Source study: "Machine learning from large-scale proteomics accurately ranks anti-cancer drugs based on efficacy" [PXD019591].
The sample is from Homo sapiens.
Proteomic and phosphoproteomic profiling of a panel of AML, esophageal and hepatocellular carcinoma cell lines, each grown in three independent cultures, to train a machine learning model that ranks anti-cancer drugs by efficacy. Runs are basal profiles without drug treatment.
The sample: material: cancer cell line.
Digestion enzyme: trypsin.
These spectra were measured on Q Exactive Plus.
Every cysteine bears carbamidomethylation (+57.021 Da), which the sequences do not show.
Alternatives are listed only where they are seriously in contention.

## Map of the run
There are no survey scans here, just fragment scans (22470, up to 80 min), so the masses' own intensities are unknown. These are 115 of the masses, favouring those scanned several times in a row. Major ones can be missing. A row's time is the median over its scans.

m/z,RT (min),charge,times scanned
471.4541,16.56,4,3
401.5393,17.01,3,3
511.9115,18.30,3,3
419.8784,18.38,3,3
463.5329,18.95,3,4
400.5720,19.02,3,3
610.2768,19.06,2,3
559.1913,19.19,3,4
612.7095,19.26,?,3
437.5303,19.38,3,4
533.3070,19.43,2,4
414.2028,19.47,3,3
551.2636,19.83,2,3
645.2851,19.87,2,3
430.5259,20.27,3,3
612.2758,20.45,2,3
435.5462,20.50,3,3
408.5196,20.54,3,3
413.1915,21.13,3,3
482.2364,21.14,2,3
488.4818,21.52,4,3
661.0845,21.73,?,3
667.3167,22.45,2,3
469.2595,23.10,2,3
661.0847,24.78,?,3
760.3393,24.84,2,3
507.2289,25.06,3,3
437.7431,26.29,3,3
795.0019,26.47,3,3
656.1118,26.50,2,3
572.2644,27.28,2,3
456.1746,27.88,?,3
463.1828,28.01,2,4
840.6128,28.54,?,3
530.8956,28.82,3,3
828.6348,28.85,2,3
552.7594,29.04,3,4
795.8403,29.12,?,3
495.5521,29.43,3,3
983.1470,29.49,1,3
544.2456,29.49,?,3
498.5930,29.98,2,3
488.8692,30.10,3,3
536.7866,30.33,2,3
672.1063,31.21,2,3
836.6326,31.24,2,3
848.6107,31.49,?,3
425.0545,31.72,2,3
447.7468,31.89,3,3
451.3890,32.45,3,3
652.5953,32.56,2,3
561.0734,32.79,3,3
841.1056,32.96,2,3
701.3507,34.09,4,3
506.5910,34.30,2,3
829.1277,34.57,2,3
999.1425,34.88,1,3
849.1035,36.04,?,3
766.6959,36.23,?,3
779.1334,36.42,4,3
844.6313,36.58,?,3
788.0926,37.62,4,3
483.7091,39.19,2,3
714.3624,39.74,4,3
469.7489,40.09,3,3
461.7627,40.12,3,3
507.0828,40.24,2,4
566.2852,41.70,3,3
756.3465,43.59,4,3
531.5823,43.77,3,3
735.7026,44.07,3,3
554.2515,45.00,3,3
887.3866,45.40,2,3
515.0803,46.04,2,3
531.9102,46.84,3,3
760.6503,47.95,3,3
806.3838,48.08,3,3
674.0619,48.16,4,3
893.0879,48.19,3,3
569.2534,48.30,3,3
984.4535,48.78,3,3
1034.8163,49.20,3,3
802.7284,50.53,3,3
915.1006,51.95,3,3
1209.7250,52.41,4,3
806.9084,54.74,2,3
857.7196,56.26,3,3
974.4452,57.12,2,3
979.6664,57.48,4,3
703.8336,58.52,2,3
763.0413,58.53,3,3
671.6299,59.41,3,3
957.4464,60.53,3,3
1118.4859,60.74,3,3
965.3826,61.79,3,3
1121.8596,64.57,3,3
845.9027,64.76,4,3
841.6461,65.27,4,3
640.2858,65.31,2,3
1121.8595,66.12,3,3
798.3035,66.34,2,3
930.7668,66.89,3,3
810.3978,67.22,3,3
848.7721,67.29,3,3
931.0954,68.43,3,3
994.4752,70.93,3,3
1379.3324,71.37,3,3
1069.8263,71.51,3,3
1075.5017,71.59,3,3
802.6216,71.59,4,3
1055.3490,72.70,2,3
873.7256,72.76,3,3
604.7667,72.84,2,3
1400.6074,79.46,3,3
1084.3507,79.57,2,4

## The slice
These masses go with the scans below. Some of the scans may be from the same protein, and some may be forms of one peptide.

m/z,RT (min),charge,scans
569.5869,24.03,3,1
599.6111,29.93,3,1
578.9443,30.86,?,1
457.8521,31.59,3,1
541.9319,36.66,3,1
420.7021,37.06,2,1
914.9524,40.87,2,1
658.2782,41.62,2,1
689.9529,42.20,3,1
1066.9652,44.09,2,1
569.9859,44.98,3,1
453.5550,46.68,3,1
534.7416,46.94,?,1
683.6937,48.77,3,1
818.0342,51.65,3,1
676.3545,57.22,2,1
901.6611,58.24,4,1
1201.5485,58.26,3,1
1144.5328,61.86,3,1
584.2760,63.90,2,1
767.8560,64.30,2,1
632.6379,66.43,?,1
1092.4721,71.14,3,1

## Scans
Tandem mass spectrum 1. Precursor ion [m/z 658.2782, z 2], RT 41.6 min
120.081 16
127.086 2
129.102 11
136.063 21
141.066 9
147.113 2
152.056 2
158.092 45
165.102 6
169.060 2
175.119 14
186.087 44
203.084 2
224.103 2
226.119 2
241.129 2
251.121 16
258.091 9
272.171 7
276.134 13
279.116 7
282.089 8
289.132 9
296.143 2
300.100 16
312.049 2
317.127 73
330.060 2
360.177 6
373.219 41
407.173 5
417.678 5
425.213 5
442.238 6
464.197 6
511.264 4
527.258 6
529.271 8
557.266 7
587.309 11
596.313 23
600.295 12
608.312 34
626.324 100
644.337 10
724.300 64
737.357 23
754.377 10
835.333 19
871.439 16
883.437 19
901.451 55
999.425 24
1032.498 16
Best hit: NAMFQPSS[+79.9663]PTR, probability 0.95
Fragment ions:
y1	175.119
y3	373.219
y6	724.300
y8	999.425
b2	186.087
b3	317.127
b4	464.197
y4-H3PO4	442.238
y5-H3PO4	529.271
y6-H3PO4	626.324
y7-H3PO4	754.377
y7-NH3	835.333
y7-H2O^2	417.678
y8-H3PO4	901.451
y9-H3PO4	1032.498
b2-NH3	169.060
b3-NH3	300.100
a2	158.092
a3	289.132
int AM	203.084
int QP	226.119
int MF-CO	251.121
int FQ	276.134
int MF	279.116
int MFQ	407.173
Imm-F	120.081

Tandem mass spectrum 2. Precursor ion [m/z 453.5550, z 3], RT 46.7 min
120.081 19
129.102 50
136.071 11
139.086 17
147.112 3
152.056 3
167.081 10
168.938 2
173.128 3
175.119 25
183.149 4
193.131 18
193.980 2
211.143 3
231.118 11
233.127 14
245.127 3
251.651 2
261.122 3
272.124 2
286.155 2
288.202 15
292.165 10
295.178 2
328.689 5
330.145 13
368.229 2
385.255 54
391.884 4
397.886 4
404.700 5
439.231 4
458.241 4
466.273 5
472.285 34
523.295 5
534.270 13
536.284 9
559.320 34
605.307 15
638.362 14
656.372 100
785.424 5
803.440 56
Best hit: S[+79.9663]PYKFPSSPLR, probability 0.99
Fragment ions:
y1	175.119
y2	288.202
y3	385.255
y3^2	193.131
y4	472.285
y5	559.320
y6	656.372
y6^2	328.689
y7	803.440
y8^2	466.273
y10^3	397.886
y3-NH3	368.229
y6-H2O	638.362
y7-H2O	785.424
b2-H3PO4	167.081
b3-H3PO4	330.145
b4-H3PO4	458.241
b5-H3PO4	605.307
int PL-CO	183.149
int PL	211.143
int PY-CO	233.127
int FP	245.127
int PY	261.122
int PSS	272.124
int YK	292.165
int YKF	439.231
int PYKF	536.284
Imm-F	120.081

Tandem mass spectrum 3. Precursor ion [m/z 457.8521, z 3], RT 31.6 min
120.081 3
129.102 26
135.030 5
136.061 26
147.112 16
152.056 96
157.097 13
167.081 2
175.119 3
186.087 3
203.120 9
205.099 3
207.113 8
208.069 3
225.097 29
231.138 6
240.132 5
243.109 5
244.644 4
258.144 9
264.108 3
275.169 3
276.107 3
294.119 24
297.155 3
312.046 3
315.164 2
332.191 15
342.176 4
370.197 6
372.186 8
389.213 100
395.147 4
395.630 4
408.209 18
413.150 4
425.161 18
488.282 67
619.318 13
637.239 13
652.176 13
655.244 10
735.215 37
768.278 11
Best hit: SHS[+79.9663]METMVGGQK, probability 0.98
Fragment ions:
y1	147.112
y2	275.169
y3	332.191
y4	389.213
y5	488.282
y5^2	244.644
y6	619.318
b2	225.097
b5	652.176
y1-H2O	129.102
y2-NH3	258.144
y3-NH3	315.164
y4-NH3	372.186
b3-H3PO4	294.119
b4-H3PO4	425.161
b6-H3PO4	655.244
b6-H2O	735.215
int VG	157.097
int GQ	186.087
int GGQ	243.109
int VGGQ	342.176

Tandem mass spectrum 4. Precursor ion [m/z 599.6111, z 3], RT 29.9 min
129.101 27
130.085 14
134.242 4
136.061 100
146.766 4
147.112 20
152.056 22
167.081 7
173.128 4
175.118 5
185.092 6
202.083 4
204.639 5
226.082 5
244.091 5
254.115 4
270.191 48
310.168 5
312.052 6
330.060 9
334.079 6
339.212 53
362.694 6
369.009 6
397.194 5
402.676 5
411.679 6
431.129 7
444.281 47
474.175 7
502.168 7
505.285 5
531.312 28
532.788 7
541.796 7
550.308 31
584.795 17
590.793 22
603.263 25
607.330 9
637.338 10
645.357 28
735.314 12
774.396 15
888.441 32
Best hit: RLS[+79.9663]PSNSSNENSPSIK, probability 0.98
Fragment ions:
y1	147.112
y4	444.281
y5	531.312
y6	645.357
y7	774.396
y8	888.441
b2	270.191
b6	735.314
b7^2	411.679
y1-H2O	129.101
y1-NH3	130.085
b3-H3PO4	339.212
b5-H2O	603.263
b6-H3PO4	637.338
b7-H2O^2	402.676
int PS-H2O	167.081
int PS	185.092
int SN	202.083
int NE-H2O	226.082
int NE	244.091

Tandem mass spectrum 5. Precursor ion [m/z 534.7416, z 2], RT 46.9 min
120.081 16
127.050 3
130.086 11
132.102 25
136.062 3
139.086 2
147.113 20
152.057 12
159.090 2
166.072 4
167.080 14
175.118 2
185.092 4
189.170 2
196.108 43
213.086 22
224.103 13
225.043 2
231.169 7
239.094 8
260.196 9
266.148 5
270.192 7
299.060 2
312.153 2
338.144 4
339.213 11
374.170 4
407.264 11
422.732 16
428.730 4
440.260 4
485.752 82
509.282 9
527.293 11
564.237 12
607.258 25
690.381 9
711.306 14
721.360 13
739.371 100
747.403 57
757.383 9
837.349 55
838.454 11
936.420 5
Best hit: GS[+79.9663]PGGPEFLK, probability 0.99
Fragment ions:
y1	147.113
y2	260.196
y3	407.264
y6	690.381
y7	747.403
y8^2	422.732
y1-NH3	130.086
b2-H3PO4	127.050
b3-H3PO4	224.103
b5-H3PO4	338.144
b7-H3PO4	564.237
b8-H3PO4	711.306
p-H3PO4^2	485.752
int PEF	374.170
Imm-F	120.081

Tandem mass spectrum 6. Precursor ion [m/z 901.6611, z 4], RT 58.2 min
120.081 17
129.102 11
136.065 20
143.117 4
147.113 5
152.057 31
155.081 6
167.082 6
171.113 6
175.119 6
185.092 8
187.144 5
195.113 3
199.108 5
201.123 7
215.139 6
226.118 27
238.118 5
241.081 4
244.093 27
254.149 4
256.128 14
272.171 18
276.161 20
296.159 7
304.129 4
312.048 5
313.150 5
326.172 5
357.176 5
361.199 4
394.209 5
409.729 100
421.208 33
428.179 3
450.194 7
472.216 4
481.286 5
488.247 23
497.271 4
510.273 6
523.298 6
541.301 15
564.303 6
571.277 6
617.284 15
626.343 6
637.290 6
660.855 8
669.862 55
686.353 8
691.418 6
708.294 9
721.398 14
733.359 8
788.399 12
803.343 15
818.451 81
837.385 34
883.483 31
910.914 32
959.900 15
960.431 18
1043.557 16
Best hit: SSFQITSVTTDY[+79.9663]EGPGSPGASDPPTPQPPTGPPPR as its M+1 isotope, probability 0.30; alternatively SSFQITS[+79.9663]VTTDYEGPGSPGASDPPTPQPPTGPPPR as its M+1 isotope, probability 0.10; alternatively SSFQITSVTTDYEGPGS[+79.9663]PGASDPPTPQPPTGPPPR as its M+1 isotope, probability 0.05; alternatively SSFQIT[+79.9663]SVTTDYEGPGSPGASDPPTPQPPTGPPPR as its M+1 isotope, probability 0.05
Fragment ions for the leading candidate:
y1	175.119
y2	272.171
y5	523.298
y7	721.398
y7^2	361.199
y8	818.451
y8^2	409.729
y10	1043.557
y13^2	669.862
b4	450.194
y13-H2O^2	660.855
b3-H2O	304.129
int PGA	226.118
int PTG-H2O	238.118
int PTG	256.128
int PPT	296.159
int SPGA	313.150
int PGASD	428.179
Imm-F	120.081

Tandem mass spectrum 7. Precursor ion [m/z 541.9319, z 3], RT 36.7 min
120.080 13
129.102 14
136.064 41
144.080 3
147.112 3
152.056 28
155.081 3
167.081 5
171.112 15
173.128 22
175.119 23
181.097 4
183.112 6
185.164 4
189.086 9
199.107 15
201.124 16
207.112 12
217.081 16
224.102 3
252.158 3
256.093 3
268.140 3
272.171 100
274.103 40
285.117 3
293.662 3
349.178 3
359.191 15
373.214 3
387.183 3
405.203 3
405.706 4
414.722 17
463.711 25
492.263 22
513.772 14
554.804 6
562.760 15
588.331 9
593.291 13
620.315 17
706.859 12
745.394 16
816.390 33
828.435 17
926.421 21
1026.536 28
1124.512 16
Best hit: ISEGLPTPTKM[+15.9949]T[+79.9663]PR, probability 0.50; alternatively ISEGLPTPT[+79.9663]KM[+15.9949]TPR, probability 0.50
Fragment ions for the leading candidate:
y1	175.119
y2	272.171
y7	926.421
y7^2	463.711
y9	1124.512
y9^2	562.760
b2	201.124
b4	387.183
y7-H3PO4	828.435
y7-H3PO4^2	414.722
y9-H3PO4	1026.536
y9-H3PO4^2	513.772
y13-H3PO4^2	706.859
b2-H2O	183.112
a2	173.128
a4	359.191
int GL	171.112
int PT-H2O	181.097
int SE-CO	189.086
int PT	199.107
int SE	217.081
int SEG-H2O	256.093
int SEG	274.103

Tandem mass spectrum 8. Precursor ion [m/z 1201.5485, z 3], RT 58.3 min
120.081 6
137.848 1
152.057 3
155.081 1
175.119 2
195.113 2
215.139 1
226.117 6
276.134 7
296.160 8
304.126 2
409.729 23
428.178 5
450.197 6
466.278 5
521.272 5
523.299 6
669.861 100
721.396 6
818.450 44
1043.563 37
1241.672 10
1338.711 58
Best hit: SSFQITSVTTDYEGPGS[+79.9663]PGASDPPTPQPPTGPPPR, probability 0.50; alternatively SSFQITSVTTDYEGPGSPGAS[+79.9663]DPPTPQPPTGPPPR, probability 0.10; alternatively SSFQITS[+79.9663]VTTDYEGPGSPGASDPPTPQPPTGPPPR, probability 0.10; alternatively SSFQITSVTTDY[+79.9663]EGPGSPGASDPPTPQPPTGPPPR, probability 0.05
Fragment ions for the leading candidate:
y1	175.119
y4	466.278
y5	523.299
y7	721.396
y8	818.450
y8^2	409.729
y10	1043.563
y12	1241.672
y13	1338.711
y13^2	669.861
b4	450.197
b3-H2O	304.126
int GP	155.081
int PP	195.113
int IT	215.139
int PQ	226.117
int FQ	276.134
int PPT	296.160
int PGASD	428.178
int PPTPQ	521.272
Imm-F	120.081

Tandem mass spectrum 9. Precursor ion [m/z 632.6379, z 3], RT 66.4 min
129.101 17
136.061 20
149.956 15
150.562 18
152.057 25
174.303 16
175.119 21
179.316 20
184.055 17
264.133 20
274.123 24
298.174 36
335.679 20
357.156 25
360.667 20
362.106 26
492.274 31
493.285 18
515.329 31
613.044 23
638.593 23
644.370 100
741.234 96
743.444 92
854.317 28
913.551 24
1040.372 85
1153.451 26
Best hit: RQT[+79.9663]CDIEGLVELLNR, probability 0.99
Fragment ions:
y1	175.119
y4	515.329
y5	644.370
y6	743.444
y8	913.551
b5	741.234
b6	854.317
b8	1040.372
b9	1153.451

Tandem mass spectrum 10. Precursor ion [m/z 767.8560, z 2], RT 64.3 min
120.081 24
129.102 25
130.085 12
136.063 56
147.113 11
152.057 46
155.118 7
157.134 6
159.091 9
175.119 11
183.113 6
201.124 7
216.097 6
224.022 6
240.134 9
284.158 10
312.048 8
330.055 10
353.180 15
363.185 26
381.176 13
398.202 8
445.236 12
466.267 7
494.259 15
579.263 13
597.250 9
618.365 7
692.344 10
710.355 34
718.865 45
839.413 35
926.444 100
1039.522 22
Best hit: SLT[+79.9663]NLSFLTDSEK, probability 0.55; alternatively S[+79.9663]LTNLSFLTDSEK, probability 0.40
Fragment ions for the leading candidate:
y1	147.113
y3	363.185
y5	579.263
y6	692.344
y7	839.413
y8	926.444
y9	1039.522
b2	201.124
y1-H2O	129.102
y1-NH3	130.085
b2-H2O	183.113
b3-H3PO4	284.158
b4-H3PO4	398.202
p-H3PO4^2	718.865
Imm-F	120.081

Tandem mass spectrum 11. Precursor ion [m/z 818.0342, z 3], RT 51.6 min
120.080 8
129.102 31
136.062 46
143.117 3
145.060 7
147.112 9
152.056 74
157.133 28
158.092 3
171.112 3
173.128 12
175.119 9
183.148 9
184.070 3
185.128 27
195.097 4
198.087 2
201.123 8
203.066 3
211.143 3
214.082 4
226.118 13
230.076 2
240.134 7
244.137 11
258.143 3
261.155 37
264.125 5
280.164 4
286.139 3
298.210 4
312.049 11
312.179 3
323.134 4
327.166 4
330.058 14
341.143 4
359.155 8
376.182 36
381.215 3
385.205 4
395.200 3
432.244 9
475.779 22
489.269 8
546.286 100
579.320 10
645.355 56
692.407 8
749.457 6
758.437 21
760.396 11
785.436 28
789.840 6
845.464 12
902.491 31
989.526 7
Best hit: LAISGHLDSDDDS[+79.9663]GSGSLVGIDNK, probability 0.60; alternatively LAISGHLDS[+79.9663]DDDSGSGSLVGIDNK, probability 0.35
Fragment ions for the leading candidate:
y1	147.112
y2	261.155
y3	376.182
y4	489.269
y5	546.286
y6	645.355
y7	758.437
y8	845.464
y9	902.491
y10	989.526
b2	185.128
b3	298.210
b6	579.320
b7	692.407
y1-H2O	129.102
y3-NH3	359.155
a2	157.133
int GI-CO	143.117
int SG	145.060
int GI	171.112
int IS-CO	173.128
int IS	201.123
int DS	203.066
int DN	230.076
int ISG-H2O	240.134
int ISG	258.143
int GID	286.139
int VGID	385.205
int ISGH	395.200

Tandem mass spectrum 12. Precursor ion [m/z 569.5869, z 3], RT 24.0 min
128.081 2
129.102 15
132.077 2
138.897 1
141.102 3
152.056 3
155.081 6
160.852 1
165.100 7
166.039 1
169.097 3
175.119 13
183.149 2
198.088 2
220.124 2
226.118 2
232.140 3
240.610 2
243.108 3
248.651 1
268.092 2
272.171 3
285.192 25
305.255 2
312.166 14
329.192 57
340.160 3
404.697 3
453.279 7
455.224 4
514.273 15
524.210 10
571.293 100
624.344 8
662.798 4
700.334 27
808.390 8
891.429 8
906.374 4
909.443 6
Best hit: KGVPAGNS[+79.9663]DTEGGQPGR, probability 0.99
Fragment ions:
y1	175.119
y2	232.140
y3	329.192
y3^2	165.100
y5	514.273
y6	571.293
y7	700.334
b3	285.192
b5	453.279
b7	624.344
b9	906.374
y3-NH3	312.166
y14-H3PO4^2	662.798
b2-NH3	169.097
b9-H3PO4	808.390
b9-H3PO4^2	404.697
b10-H3PO4	909.443
b10-H3PO4^2	455.224
int PG	155.081
int QP	226.118
int AGN	243.108
int PAGN	340.160

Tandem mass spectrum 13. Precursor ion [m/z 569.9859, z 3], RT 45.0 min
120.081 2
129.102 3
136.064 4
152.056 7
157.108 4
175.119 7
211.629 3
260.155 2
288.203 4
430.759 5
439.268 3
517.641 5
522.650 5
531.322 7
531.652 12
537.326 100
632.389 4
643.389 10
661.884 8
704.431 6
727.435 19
Best hit: RPAPPLTPGRLPS[+79.9663]IR, probability 0.85; alternatively RPAPPLT[+79.9663]PGRLPSIR, probability 0.15
Fragment ions for the leading candidate:
y1	175.119
y2	288.203
b4^2	211.629
b5^2	260.155
b6	632.389
y1-H2O	157.108
y8-H3PO4^2	439.268
y12-H3PO4^2	643.389
y14-H3PO4^2	727.435
b13-H3PO4^2	661.884
p-H3PO4^3	537.326

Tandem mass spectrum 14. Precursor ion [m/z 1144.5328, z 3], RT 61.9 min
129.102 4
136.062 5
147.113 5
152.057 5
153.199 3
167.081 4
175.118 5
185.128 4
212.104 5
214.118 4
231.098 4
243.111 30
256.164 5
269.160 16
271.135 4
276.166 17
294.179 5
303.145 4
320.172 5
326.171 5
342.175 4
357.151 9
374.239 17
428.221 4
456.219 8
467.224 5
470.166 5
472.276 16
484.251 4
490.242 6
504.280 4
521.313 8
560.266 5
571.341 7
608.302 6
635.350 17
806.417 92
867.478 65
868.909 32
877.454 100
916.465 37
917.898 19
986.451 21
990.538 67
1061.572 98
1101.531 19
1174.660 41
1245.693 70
Best hit: YRTS[+79.9663]GSDEEQEGAGAINQNVALAIAGNNFNLK, probability 0.35; alternatively YRTSGS[+79.9663]DEEQEGAGAINQNVALAIAGNNFNLK, probability 0.35; alternatively YRT[+79.9663]SGSDEEQEGAGAINQNVALAIAGNNFNLK, probability 0.20
Fragment ions for the leading candidate:
y1	147.113
y3	374.239
y4	521.313
y5	635.350
y7	806.417
y8	877.454
y9	990.538
y10	1061.572
y11	1174.660
y12	1245.693
b2	320.172
y1-H2O	129.102
y4-NH3	504.280
b2-NH3	303.145
b4-H3PO4	490.242
int AI	185.128
int NV	214.118
int NQ	243.111
int ALA	256.164
int NQN	357.151
int NQNV	456.219

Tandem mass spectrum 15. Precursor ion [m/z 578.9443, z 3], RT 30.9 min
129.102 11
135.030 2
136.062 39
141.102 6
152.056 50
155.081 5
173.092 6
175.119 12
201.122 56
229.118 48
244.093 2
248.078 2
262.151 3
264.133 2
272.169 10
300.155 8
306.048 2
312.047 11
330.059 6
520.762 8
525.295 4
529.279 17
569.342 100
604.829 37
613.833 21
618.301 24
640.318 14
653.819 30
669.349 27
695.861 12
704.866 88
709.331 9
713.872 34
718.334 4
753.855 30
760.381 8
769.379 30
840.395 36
Best hit: VEAEAGGSGART[+79.9663]PPLSR, probability 0.75; alternatively VEAEAGGS[+79.9663]GARTPPLSR, probability 0.25
Fragment ions for the leading candidate:
y1	175.119
y2	262.151
y5	569.342
y12^2	618.301
y13^2	653.819
y14^2	718.334
y15^2	753.855
b2	229.118
b3	300.155
y13-H3PO4^2	604.829
y14-H3PO4^2	669.349
y14-H2O^2	709.331
y15-H3PO4^2	704.866
y16-H3PO4^2	769.379
a2	201.122

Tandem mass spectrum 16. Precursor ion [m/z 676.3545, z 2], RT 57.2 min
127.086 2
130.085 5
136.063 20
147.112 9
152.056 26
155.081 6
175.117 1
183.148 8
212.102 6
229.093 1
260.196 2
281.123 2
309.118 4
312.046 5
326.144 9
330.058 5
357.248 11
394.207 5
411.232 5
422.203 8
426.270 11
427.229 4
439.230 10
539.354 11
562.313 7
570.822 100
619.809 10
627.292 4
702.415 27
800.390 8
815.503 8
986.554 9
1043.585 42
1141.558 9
Best hit: IPGGNIYIS[+79.9663]PLK, probability 0.99
Fragment ions:
y1	147.112
y2	260.196
y3	357.248
y6	800.390
y10	1141.558
y11^2	619.809
b5	439.230
y1-NH3	130.085
y4-H3PO4	426.270
y5-H3PO4	539.354
y6-H3PO4	702.415
y7-H3PO4	815.503
y9-H3PO4	986.554
y10-H3PO4	1043.585
y11-H3PO4^2	570.822
b5-NH3	422.203
a2	183.148
a5	411.232
int PG-CO	127.086
int PG	155.081
int PGG	212.102
int GGN	229.093
int PGGN	326.144

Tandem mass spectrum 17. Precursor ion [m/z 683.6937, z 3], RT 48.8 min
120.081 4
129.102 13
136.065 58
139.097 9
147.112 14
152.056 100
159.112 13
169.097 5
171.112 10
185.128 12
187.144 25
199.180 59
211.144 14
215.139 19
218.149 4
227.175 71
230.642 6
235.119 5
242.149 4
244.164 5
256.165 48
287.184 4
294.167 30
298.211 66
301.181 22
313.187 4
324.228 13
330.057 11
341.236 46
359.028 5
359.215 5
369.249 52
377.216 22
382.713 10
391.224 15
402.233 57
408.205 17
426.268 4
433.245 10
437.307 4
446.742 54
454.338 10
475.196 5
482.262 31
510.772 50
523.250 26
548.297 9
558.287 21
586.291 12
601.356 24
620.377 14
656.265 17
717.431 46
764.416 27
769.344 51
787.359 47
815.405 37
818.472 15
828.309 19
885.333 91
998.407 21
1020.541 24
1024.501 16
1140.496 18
Best hit: RHPPLYQAGLTPPLS[+79.9663]PPK, probability 0.99
Fragment ions:
y1	147.112
y2	244.164
y3^2	171.112
y7	815.405
y7^2	408.205
b2	294.167
b3	391.224
b5	601.356
b5^2	301.181
b6	764.416
b6^2	382.713
b7^2	446.742
b8^2	482.262
b9	1020.541
b9^2	510.772
y1-H2O	129.102
y6-H3PO4	620.377
y7-H3PO4	717.431
y7-H3PO4^2	359.215
y8-H3PO4	818.472
int AGL	242.149
int PPLS[+79.9663]	475.196

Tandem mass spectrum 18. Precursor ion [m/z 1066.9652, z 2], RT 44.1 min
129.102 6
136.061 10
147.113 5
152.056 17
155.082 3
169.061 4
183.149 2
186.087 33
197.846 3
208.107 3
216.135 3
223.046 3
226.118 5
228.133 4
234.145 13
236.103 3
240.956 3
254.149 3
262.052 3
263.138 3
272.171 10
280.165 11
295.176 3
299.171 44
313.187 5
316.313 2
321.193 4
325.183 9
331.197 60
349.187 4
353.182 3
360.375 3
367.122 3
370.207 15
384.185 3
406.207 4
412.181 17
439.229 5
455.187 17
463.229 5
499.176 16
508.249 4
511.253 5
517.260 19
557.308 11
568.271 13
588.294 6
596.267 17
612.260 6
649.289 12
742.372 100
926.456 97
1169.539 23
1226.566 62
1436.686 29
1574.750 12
Best hit: ANLACS[+79.9663]PLGGGEPSPGAGEPSK, probability 0.99
Fragment ions:
y1	147.113
y2	234.145
y3	331.197
y5	517.260
y6	588.294
y8	742.372
y10	926.456
y13	1169.539
y14	1226.566
y16	1436.686
b2	186.087
b3	299.171
b4	370.207
y1-H2O	129.102
y2-H2O	216.135
y3-H2O	313.187
b2-NH3	169.061
b4-NH3	353.182
int PG	155.082
int PGA	226.118
int NL	228.133
int PGAGE	412.181
int PLGGGE	511.253

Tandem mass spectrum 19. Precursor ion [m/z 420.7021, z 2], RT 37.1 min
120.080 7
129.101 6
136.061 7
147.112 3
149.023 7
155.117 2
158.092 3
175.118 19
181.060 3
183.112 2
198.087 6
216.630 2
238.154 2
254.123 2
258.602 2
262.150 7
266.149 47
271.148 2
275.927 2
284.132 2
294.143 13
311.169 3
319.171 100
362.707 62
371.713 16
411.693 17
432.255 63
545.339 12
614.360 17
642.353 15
Best hit: QS[+79.9663]LLGSR, probability 0.99
Fragment ions:
y1	175.118
y2	262.150
y3	319.171
y4	432.255
y4^2	216.630
y5	545.339
y1-NH3	158.092
y6-H3PO4	614.360
b2-H3PO4	198.087
b3-H3PO4	311.169
p-H3PO4^2	371.713
p-H2O^2	411.693

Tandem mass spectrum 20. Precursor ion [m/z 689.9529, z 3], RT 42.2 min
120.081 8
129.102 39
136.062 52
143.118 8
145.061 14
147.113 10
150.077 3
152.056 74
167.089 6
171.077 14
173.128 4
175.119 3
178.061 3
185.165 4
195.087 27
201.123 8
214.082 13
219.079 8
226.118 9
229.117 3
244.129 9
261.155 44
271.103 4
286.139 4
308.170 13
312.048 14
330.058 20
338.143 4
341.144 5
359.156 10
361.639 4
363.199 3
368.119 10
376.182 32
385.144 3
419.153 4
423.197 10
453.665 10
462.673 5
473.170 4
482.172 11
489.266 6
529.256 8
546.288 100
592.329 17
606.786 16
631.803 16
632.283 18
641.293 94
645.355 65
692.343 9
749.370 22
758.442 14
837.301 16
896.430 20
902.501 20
Best hit: GHLDS[+79.9663]DDDSGSGSLVGIDNK, probability 0.95
Fragment ions:
y1	147.113
y2	261.155
y3	376.182
y4	489.266
y5	546.288
y6	645.355
y7	758.442
y9	902.501
b2	195.087
b3	308.170
b4	423.197
y1-H2O	129.102
y2-NH3	244.129
y3-NH3	359.156
y5-NH3	529.256
b7-H3PO4^2	361.639
b8-H3PO4	837.301
b8-H3PO4^2	419.153
b9-H3PO4^2	462.673
int SG	145.061
int SL-CO	173.128
int SL	201.123
int LD	229.117
int GID	286.139

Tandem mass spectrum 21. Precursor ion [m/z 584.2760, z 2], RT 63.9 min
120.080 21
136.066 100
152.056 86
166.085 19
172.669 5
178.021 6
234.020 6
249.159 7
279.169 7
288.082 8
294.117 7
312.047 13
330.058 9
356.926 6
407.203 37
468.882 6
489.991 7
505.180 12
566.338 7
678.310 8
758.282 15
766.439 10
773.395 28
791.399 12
Best hit: S[+79.9663]HSLPSSIIF, probability 0.60; alternatively SHS[+79.9663]LPSSIIF, probability 0.35
Fragment ions for the leading candidate:
y1	166.085
y2	279.169
b4	505.180
b3-H3PO4	294.117
b4-H3PO4	407.203
b7-H3PO4	678.310
b7-H2O	758.282
b8-H3PO4	791.399
Imm-F	120.080

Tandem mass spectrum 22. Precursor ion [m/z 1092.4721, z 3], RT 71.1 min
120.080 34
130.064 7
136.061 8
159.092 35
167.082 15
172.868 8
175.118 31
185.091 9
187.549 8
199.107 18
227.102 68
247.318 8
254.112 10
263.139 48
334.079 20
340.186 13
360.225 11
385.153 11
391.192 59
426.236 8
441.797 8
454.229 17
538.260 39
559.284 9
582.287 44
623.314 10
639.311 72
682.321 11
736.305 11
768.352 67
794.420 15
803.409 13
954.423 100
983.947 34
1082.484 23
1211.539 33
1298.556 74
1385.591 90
Best hit: S[+79.9663]PSMPSLNQTWPELNQSSEQWETFSER, probability 0.65; alternatively SPS[+79.9663]MPSLNQTWPELNQSSEQWETFSER, probability 0.20; alternatively SPSMPS[+79.9663]LNQTWPELNQSSEQWETFSER, probability 0.05; alternatively SPSMPSLNQT[+79.9663]WPELNQSSEQWETFSER, probability 0.05
Fragment ions for the leading candidate:
y1	175.118
y3	391.192
y4	538.260
y5	639.311
y6	768.352
y7	954.423
y8	1082.484
y9	1211.539
y10	1298.556
y11	1385.591
y16^2	983.947
b2-H3PO4	167.082
b3-H3PO4	254.112
b3-H2O	334.079
b4-H3PO4	385.153
b7-H3PO4	682.321
int PS	185.091
int PE-CO	199.107
int PE	227.102
int PEL	340.186
int PELN	454.229
int PELNQ	582.287
Imm-F	120.080
Imm-W	159.092

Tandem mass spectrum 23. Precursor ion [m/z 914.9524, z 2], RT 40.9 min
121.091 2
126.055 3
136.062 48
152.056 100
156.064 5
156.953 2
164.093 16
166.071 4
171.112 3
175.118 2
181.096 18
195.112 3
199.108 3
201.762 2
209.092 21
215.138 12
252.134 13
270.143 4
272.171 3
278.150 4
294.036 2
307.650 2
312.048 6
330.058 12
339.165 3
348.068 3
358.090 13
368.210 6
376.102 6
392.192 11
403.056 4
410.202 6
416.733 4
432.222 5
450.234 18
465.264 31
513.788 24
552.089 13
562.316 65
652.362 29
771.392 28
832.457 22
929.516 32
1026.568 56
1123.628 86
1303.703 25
Best hit: SAPTAPT[+79.9663]PPPPPPPATPR, probability 0.70; alternatively SAPT[+79.9663]APTPPPPPPPATPR, probability 0.15; alternatively S[+79.9663]APTAPTPPPPPPPATPR, probability 0.05
Fragment ions for the leading candidate:
y1	175.118
y2	272.171
y8	832.457
y9	929.516
y9^2	465.264
y10	1026.568
y10^2	513.788
y11	1123.628
y11^2	562.316
y13-H3PO4	1303.703
y13-H3PO4^2	652.362
b4-H2O	339.165
b5-H2O	410.202
int PT-CO	171.112
int PT-H2O	181.096
int PP	195.112
int PT	199.108
int APT-H2O	252.134
int APT	270.143

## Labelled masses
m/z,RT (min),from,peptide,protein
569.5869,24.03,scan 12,KGVPAGNS[+79.9663]DTEGGQPGR,ACIN1
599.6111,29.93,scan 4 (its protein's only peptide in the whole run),RLS[+79.9663]PSNSSNENSPSIK,EOMES (rests on one peptide)
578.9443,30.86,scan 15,VEAEAGGSGART[+79.9663]PPLSR (site uncertain),TSC22D4
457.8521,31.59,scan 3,SHS[+79.9663]METMVGGQK,RAP1GAP2
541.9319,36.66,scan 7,ISEGLPTPTKM[+15.9949]T[+79.9663]PR (site uncertain),RB1
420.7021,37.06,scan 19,QS[+79.9663]LLGSR,ARHGEF2
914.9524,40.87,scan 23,SAPTAPT[+79.9663]PPPPPPPATPR (site uncertain),ZMYM3
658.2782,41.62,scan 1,NAMFQPSS[+79.9663]PTR,GTF3C2
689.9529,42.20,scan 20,GHLDS[+79.9663]DDDSGSGSLVGIDNK,TSC22D4
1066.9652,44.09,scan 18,ANLACS[+79.9663]PLGGGEPSPGAGEPSK,PRR12
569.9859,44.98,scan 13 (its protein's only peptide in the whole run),RPAPPLTPGRLPS[+79.9663]IR (site uncertain),POLR3D (rests on one peptide)
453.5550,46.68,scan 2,S[+79.9663]PYKFPSSPLR,RB1
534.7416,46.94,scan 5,GS[+79.9663]PGGPEFLK,FLYWCH1
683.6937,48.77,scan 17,RHPPLYQAGLTPPLS[+79.9663]PPK,PRR12
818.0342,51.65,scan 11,LAISGHLDSDDDS[+79.9663]GSGSLVGIDNK (site uncertain),TSC22D4
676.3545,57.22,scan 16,IPGGNIYIS[+79.9663]PLK,RB1
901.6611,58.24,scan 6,SSFQITSVTTDY[+79.9663]EGPGSPGASDPPTPQPPTGPPPR as its M+1 isotope (only a guess),"TSC22D4, if the peptide is right"
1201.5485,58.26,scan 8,SSFQITSVTTDYEGPGS[+79.9663]PGASDPPTPQPPTGPPPR (uncertain),"TSC22D4, if the peptide is right"
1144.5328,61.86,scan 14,YRTS[+79.9663]GSDEEQEGAGAINQNVALAIAGNNFNLK (site uncertain),DOCK8
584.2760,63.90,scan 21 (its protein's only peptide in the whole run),S[+79.9663]HSLPSSIIF (site uncertain),CCDC125 (rests on one peptide)
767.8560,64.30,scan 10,SLT[+79.9663]NLSFLTDSEK (site uncertain),NAV1
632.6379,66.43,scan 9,RQT[+79.9663]CDIEGLVELLNR,RGS14
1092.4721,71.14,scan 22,S[+79.9663]PSMPSLNQTWPELNQSSEQWETFSER (site uncertain),REPS1

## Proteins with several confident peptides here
- Scans 2, 7 and 16: 3 peptides of Retinoblastoma-associated protein (RB1, P06400). These scans cover residues 788-810 and 815-828 of its 928 residues.
- Scans 11, 15 and 20: 3 peptides of TSC22 domain family protein 4 (TSC22D4, Q9Y3Q8). These scans cover residues 218-234 and 298-321 of its 395 residues. Scans 6 and 8 may belong here too.
- Scans 17 and 18: 2 peptides of Proline-rich protein 12 (PRR12, Q9ULL5). These scans cover residues 327-348 and 1294-1311 of its 2036 residues.